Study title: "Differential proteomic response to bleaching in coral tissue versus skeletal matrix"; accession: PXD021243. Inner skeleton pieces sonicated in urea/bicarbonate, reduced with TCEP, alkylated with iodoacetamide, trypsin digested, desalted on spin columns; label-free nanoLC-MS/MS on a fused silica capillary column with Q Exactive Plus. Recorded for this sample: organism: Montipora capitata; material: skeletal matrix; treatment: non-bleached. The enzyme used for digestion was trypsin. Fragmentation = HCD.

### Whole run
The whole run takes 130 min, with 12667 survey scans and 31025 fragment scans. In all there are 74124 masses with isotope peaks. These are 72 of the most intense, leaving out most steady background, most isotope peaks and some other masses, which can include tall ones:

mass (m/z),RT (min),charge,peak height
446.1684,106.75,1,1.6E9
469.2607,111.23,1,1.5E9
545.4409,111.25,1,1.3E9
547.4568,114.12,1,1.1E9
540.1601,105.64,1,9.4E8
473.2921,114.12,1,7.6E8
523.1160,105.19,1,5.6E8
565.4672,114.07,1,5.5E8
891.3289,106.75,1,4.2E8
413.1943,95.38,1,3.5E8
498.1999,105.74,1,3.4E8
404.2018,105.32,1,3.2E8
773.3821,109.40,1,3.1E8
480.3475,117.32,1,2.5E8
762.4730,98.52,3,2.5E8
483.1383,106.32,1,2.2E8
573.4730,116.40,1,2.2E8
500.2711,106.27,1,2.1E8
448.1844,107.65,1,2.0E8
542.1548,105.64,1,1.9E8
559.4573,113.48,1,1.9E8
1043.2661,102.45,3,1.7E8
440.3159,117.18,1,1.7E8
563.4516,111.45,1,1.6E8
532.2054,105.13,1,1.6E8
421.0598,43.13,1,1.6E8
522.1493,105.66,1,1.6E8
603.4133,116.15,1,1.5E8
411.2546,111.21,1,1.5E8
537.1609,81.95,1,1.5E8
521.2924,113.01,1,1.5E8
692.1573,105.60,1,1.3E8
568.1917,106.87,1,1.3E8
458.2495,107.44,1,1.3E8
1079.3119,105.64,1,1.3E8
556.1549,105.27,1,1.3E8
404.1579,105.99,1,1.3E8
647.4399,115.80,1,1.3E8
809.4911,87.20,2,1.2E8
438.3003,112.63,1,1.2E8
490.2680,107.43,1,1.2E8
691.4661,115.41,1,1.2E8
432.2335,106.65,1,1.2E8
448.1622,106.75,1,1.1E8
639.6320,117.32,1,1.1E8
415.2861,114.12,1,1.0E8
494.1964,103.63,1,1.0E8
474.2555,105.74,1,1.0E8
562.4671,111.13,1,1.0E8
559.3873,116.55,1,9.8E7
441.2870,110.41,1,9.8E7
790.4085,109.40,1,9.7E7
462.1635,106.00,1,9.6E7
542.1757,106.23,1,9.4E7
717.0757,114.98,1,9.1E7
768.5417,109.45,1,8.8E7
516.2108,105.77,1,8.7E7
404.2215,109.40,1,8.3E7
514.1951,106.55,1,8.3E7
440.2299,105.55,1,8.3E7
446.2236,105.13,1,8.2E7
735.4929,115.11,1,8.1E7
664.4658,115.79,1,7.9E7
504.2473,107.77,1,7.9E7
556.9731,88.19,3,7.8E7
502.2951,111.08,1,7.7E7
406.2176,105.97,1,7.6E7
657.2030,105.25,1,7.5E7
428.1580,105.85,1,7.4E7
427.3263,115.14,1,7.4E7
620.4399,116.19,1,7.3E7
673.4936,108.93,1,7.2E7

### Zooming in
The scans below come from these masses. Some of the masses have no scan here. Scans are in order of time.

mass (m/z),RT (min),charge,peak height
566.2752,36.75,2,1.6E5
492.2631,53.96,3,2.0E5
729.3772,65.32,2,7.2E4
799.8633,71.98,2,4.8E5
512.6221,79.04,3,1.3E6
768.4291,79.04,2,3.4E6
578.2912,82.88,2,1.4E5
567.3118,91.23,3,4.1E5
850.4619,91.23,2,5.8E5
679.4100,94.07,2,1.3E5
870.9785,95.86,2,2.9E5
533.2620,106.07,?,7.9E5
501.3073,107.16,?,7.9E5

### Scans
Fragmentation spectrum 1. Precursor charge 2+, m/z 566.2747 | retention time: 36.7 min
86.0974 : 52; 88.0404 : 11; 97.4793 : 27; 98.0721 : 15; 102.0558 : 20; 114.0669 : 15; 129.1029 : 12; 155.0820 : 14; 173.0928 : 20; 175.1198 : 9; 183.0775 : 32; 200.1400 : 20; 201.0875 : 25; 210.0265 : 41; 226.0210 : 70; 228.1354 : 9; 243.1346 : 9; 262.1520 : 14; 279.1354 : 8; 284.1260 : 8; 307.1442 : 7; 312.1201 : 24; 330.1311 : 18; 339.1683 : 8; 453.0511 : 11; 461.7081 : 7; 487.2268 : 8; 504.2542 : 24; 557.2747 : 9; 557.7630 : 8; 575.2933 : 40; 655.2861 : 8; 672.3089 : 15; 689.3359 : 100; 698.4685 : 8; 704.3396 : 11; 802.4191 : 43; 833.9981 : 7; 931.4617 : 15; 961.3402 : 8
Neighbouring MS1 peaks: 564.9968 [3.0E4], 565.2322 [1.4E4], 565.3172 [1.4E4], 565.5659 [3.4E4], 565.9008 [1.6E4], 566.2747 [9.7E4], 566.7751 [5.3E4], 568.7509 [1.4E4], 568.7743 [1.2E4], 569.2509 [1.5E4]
Match: EAELNANQSR (prob. 99%)
What each peak is: imm L/I = 86.0974, a1 = 102.0558, a2 = 173.0928, y1 = 175.1198, b2-H2O = 183.0775, internal-LN-CO = 200.1400, b2 = 201.0875, internal-LN = 228.1354, internal-EL = 243.1346, y2 = 262.1520, b3-H2O = 312.1201, b3 = 330.1311, y4-NH3 = 487.2268, y4 = 504.2542, prec-H2O 2+ = 557.2747, prec-NH3 2+ = 557.7630, y5 = 575.2933, y6-NH3 = 672.3089, y6 = 689.3359, y7 = 802.4191, y8 = 931.4617

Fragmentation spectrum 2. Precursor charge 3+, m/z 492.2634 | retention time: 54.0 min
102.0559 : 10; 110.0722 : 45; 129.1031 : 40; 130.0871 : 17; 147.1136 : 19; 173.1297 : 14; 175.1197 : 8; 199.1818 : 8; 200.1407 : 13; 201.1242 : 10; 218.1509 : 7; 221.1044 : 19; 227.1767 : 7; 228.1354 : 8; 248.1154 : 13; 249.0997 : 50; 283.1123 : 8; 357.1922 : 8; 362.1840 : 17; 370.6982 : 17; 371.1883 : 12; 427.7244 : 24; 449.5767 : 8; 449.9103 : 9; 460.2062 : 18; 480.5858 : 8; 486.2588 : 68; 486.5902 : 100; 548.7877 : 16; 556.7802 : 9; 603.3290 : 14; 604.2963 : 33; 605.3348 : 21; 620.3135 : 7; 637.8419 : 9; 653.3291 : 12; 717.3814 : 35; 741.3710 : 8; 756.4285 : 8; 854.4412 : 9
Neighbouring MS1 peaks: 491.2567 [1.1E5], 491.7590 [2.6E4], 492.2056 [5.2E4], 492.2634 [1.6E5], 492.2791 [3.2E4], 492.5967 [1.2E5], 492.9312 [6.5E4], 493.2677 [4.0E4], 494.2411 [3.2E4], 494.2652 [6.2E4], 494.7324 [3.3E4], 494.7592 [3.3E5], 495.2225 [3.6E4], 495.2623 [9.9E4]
Match: QHLLEHLEEQAK (prob. 99%)
What each peak is: imm E = 102.0559, imm H = 110.0722, y1-H2O = 129.1031, y1-NH3 = 130.0871, y1 = 147.1136, internal-LL-CO = 199.1818, y2-H2O = 200.1407, y2-NH3 = 201.1242, y2 = 218.1509, internal-LL = 227.1767, b2-H2O = 248.1154, b2-NH3 = 249.0997, b3-NH3 = 362.1840, b6-H2O 2+ = 370.6982, b6-NH3 2+ = 371.1883, y7 2+ = 427.7244, y11 3+ = 449.5767, y11 3+ isotope = 449.9103, prec-H2O 3+ = 486.2588, prec-NH3 3+ = 486.5902, y9 2+ = 548.7877, b9-NH3 2+ = 556.7802, b5-H2O = 603.3290, y5 = 604.2963, y10 2+ = 605.3348, b10-H2O 2+ = 620.3135, y6 = 717.3814, b6-NH3 = 741.3710, y7 = 854.4412

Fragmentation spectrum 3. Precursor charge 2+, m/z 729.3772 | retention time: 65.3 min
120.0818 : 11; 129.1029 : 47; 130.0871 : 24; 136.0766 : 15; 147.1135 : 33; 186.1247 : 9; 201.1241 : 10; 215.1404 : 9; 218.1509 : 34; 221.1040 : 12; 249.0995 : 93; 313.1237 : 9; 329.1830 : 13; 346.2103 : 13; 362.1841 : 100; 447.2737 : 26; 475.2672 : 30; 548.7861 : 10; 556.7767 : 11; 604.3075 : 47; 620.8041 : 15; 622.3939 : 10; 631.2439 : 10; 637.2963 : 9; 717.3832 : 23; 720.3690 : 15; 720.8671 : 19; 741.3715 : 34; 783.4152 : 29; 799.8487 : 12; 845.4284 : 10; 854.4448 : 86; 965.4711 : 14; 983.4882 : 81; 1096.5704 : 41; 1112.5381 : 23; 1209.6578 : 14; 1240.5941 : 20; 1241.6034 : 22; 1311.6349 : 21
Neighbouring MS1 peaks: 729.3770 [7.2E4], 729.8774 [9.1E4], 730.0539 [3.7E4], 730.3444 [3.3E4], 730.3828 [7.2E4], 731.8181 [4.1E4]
Against scan 2, the neutral mass is about 17.03 Da lighter. Shared peaks include that scan's y1, y2, y6 and y9 2+.
Match: [-17.0265]-QHLLEHLEEQAK (prob. 99%)
What each peak is: y1-H2O = 129.1029, y1-NH3 = 130.0871, y1 = 147.1135, y2-NH3 = 201.1241, y2 = 218.1509, a2 = 221.1040, b2 = 249.0995, y3-NH3 = 329.1830, y3 = 346.2103, b3 = 362.1841, a4 = 447.2737, b4 = 475.2672, y9 2+ = 548.7861, b9 2+ = 556.7767, b5 = 604.3075, b10 2+ = 620.8041, y6 = 717.3832, prec-H2O 2+ = 720.3690, prec-NH3 2+ = 720.8671, b6 = 741.3715, b7 = 854.4448, b8-H2O = 965.4711, b8 = 983.4882, y9 = 1096.5704, b9 = 1112.5381, y10 = 1209.6578, b10 = 1240.5941, b10 isotope = 1241.6034, b11 = 1311.6349

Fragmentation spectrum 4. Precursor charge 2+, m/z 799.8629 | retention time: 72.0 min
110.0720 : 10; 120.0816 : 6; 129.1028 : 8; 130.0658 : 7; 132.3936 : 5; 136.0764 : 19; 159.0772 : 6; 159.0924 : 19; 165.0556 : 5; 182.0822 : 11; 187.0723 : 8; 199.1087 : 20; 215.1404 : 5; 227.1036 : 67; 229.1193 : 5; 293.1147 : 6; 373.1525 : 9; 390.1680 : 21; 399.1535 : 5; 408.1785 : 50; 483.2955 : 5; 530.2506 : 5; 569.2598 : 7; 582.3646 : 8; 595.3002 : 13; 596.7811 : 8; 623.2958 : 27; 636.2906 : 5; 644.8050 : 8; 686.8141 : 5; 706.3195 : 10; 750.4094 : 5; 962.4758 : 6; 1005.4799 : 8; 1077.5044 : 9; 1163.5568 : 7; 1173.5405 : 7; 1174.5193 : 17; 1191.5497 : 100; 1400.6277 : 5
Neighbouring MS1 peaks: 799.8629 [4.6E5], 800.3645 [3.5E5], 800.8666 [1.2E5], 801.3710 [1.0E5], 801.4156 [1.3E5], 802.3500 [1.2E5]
Match: GEWIHPEIDNPEY (prob. 99%)
What each peak is: imm H = 110.0720, imm Y = 136.0764, a2 = 159.0772, imm W = 159.0924, y1 = 182.0822, b2 = 187.0723, internal-PE-CO = 199.1087, internal-PE = 227.1036, internal-ID = 229.1193, y2-H2O = 293.1147, b3 = 373.1525, y3-H2O = 390.1680, y3 = 408.1785, b9-H2O 2+ = 530.2506, internal-PEIDN = 569.2598, a5 = 595.3002, b5 = 623.2958, b11-NH3 2+ = 636.2906, b11 2+ = 644.8050, b8 = 962.4758, b9 = 1077.5044, a10 = 1163.5568, b10-H2O = 1173.5405, b10-NH3 = 1174.5193, b10 = 1191.5497, b12-NH3 = 1400.6277

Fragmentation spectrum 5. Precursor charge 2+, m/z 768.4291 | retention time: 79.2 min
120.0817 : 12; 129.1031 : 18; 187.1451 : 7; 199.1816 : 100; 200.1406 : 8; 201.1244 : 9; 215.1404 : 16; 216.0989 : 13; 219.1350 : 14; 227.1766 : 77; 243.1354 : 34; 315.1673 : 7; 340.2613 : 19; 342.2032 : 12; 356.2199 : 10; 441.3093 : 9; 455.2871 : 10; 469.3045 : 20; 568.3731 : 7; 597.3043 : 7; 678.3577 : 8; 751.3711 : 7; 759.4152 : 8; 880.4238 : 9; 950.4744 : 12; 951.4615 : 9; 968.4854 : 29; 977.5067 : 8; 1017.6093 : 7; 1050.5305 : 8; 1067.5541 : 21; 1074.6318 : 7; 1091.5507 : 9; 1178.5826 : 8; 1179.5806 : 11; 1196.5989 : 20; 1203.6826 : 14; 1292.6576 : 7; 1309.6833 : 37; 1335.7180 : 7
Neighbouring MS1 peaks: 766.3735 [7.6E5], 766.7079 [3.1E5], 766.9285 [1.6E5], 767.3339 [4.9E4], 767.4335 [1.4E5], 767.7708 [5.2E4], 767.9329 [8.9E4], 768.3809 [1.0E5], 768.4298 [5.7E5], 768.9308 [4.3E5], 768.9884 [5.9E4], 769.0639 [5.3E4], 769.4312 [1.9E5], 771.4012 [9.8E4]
Match: LILEVAQHLGENTV (prob. 99%)
What each peak is: a2 = 199.1816, y2-H2O = 201.1244, internal-LE-CO = 215.1404, internal-NT = 216.0989, y2 = 219.1350, b2 = 227.1766, internal-LE = 243.1354, y3-H2O = 315.1673, b3 = 340.2613, internal-LEV = 342.2032, internal-ILE = 356.2199, a4 = 441.3093, internal-ILEV = 455.2871, b4 = 469.3045, b5 = 568.3731, y7-H2O = 751.3711, y8-NH3 = 880.4238, y9-H2O = 950.4744, y9-NH3 = 951.4615, y9 = 968.4854, b9 = 1017.6093, y10-NH3 = 1050.5305, y10 = 1067.5541, b10 = 1074.6318, y11-H2O = 1178.5826, y11-NH3 = 1179.5806, y11 = 1196.5989, b11 = 1203.6826, y12-NH3 = 1292.6576, y12 = 1309.6833

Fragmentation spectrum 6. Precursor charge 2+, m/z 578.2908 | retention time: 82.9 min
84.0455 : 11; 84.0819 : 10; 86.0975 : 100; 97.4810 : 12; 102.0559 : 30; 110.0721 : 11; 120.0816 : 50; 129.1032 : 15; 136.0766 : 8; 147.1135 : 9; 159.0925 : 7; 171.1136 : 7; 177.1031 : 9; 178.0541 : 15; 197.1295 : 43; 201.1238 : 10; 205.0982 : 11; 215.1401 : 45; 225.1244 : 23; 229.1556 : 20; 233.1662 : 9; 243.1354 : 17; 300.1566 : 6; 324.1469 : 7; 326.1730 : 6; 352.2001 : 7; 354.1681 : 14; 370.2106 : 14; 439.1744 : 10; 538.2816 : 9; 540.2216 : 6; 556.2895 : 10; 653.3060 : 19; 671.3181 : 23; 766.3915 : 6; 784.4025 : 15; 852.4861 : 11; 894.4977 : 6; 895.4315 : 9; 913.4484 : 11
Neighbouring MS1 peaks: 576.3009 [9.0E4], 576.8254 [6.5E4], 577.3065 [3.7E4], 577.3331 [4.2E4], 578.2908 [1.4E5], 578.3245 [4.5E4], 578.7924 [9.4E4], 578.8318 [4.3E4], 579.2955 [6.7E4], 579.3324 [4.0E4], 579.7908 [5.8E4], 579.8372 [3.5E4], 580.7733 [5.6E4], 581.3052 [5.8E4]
Match: ELEIDWHTI (prob. 99%)
What each peak is: imm E-H2O = 84.0455, imm L/I = 86.0975, a1 = 102.0559, imm H = 110.0721, imm W = 159.0925, a2 = 215.1401, b2-H2O = 225.1244, b2 = 243.1354, internal-WH = 324.1469, y3-H2O = 352.2001, b3-H2O = 354.1681, y3 = 370.2106, internal-DWH = 439.1744, y4-H2O = 538.2816, internal-DWHT = 540.2216, y4 = 556.2895, y5-H2O = 653.3060, y5 = 671.3181, y6-H2O = 766.3915, y6 = 784.4025, y7-H2O = 895.4315, y7 = 913.4484

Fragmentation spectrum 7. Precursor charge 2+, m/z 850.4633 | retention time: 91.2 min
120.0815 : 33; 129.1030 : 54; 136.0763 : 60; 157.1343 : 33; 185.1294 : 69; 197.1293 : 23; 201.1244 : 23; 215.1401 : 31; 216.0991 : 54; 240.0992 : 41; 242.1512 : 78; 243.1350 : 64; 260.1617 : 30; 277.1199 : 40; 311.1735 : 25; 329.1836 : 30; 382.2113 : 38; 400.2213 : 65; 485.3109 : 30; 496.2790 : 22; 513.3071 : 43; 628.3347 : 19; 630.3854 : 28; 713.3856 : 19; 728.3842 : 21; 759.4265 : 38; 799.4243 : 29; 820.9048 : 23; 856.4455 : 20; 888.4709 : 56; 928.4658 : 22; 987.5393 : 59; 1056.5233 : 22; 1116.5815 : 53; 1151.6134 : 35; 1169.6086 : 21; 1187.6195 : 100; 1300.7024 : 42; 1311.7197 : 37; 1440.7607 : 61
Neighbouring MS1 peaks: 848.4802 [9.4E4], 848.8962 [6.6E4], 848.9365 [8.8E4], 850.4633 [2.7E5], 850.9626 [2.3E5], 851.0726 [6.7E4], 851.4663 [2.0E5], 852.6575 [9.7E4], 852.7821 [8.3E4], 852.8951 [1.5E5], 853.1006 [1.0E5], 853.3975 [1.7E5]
Match: ALSQLAEVEEKIEQL (prob. 99%)
What each peak is: a2 = 157.1343, b2 = 185.1294, internal-LS = 201.1244, internal-SQ = 216.0991, y2-H2O = 242.1512, y2-NH3 = 243.1350, y2 = 260.1617, internal-LSQ-H2O = 311.1735, internal-LSQ = 329.1836, b4-H2O = 382.2113, b4 = 400.2213, a5 = 485.3109, b5-NH3 = 496.2790, b5 = 513.3071, y5 = 630.3854, b7 = 713.3856, y6 = 759.4265, y7 = 888.4709, y8 = 987.5393, y9 = 1116.5815, y10-H2O = 1169.6086, y10 = 1187.6195, y11 = 1300.7024, b12 = 1311.7197, b13 = 1440.7607

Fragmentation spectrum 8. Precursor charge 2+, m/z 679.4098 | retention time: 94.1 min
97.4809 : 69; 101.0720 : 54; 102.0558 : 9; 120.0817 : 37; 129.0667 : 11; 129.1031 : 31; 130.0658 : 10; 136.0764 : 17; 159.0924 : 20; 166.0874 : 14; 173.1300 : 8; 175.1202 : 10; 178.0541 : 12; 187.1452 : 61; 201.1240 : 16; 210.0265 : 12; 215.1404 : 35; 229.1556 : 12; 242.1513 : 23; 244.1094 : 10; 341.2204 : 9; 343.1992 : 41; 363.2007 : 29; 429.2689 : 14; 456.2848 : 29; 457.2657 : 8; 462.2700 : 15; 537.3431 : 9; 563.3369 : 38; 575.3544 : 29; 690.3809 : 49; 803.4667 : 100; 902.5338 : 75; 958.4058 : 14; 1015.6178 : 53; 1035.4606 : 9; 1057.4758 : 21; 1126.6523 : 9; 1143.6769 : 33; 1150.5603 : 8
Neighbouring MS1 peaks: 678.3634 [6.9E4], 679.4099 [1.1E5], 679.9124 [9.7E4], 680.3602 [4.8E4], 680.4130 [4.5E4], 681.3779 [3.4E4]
Match: TLQLVLDLVTSR (prob. 99%)
What each peak is: imm Q = 101.0720, internal-VT-CO = 173.1300, y1 = 175.1202, a2 = 187.1452, internal-VT = 201.1240, b2 = 215.1404, internal-LQ = 242.1513, internal-QLV = 341.2204, b3 = 343.1992, y3 = 363.2007, b4 = 456.2848, y4 = 462.2700, b5-H2O = 537.3431, y10-H2O 2+ = 563.3369, y5 = 575.3544, y6 = 690.3809, y7 = 803.4667, y8 = 902.5338, y9 = 1015.6178, y10-NH3 = 1126.6523, y10 = 1143.6769

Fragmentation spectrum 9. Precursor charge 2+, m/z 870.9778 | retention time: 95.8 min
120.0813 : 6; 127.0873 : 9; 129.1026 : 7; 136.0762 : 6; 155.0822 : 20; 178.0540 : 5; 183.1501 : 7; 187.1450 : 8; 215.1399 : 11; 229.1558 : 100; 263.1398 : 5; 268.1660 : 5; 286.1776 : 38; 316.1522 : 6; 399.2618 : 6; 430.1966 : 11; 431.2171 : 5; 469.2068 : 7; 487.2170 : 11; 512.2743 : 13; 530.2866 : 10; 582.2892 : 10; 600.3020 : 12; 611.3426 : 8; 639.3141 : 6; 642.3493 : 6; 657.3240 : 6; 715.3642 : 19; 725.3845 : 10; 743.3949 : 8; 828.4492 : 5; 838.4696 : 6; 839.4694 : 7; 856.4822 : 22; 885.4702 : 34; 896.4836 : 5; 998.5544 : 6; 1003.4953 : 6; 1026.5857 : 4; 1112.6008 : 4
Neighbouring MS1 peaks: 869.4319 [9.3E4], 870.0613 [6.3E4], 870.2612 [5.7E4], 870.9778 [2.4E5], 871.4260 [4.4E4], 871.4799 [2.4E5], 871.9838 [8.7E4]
Match: TITDVVNIGIGGSDLGPL (prob. 99%)
What each peak is: internal-GP-CO = 127.0873, internal-GP = 155.0822, a2 = 187.1450, b2 = 215.1399, y2 = 229.1558, y3-H2O = 268.1660, y3 = 286.1776, internal-TDV = 316.1522, y4 = 399.2618, b4 = 431.2171, b5-H2O = 512.2743, b5 = 530.2866, b6-H2O = 611.3426, y8 = 715.3642, b7-H2O = 725.3845, b7 = 743.3949, y9 = 828.4492, b8-H2O = 838.4696, b8 = 856.4822, y10 = 885.4702, b9-NH3 = 896.4836, y11 = 998.5544, b10 = 1026.5857, y12 = 1112.6008

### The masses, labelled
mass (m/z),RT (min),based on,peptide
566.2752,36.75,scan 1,EAELNANQSR
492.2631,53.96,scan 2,QHLLEHLEEQAK
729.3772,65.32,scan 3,[-17.0265]-QHLLEHLEEQAK
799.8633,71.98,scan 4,GEWIHPEIDNPEY
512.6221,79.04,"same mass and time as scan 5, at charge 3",LILEVAQHLGENTV
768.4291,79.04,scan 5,LILEVAQHLGENTV
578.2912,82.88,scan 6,ELEIDWHTI
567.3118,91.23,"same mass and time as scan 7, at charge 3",ALSQLAEVEEKIEQL
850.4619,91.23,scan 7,ALSQLAEVEEKIEQL
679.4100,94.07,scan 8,TLQLVLDLVTSR
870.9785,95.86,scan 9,TITDVVNIGIGGSDLGPL
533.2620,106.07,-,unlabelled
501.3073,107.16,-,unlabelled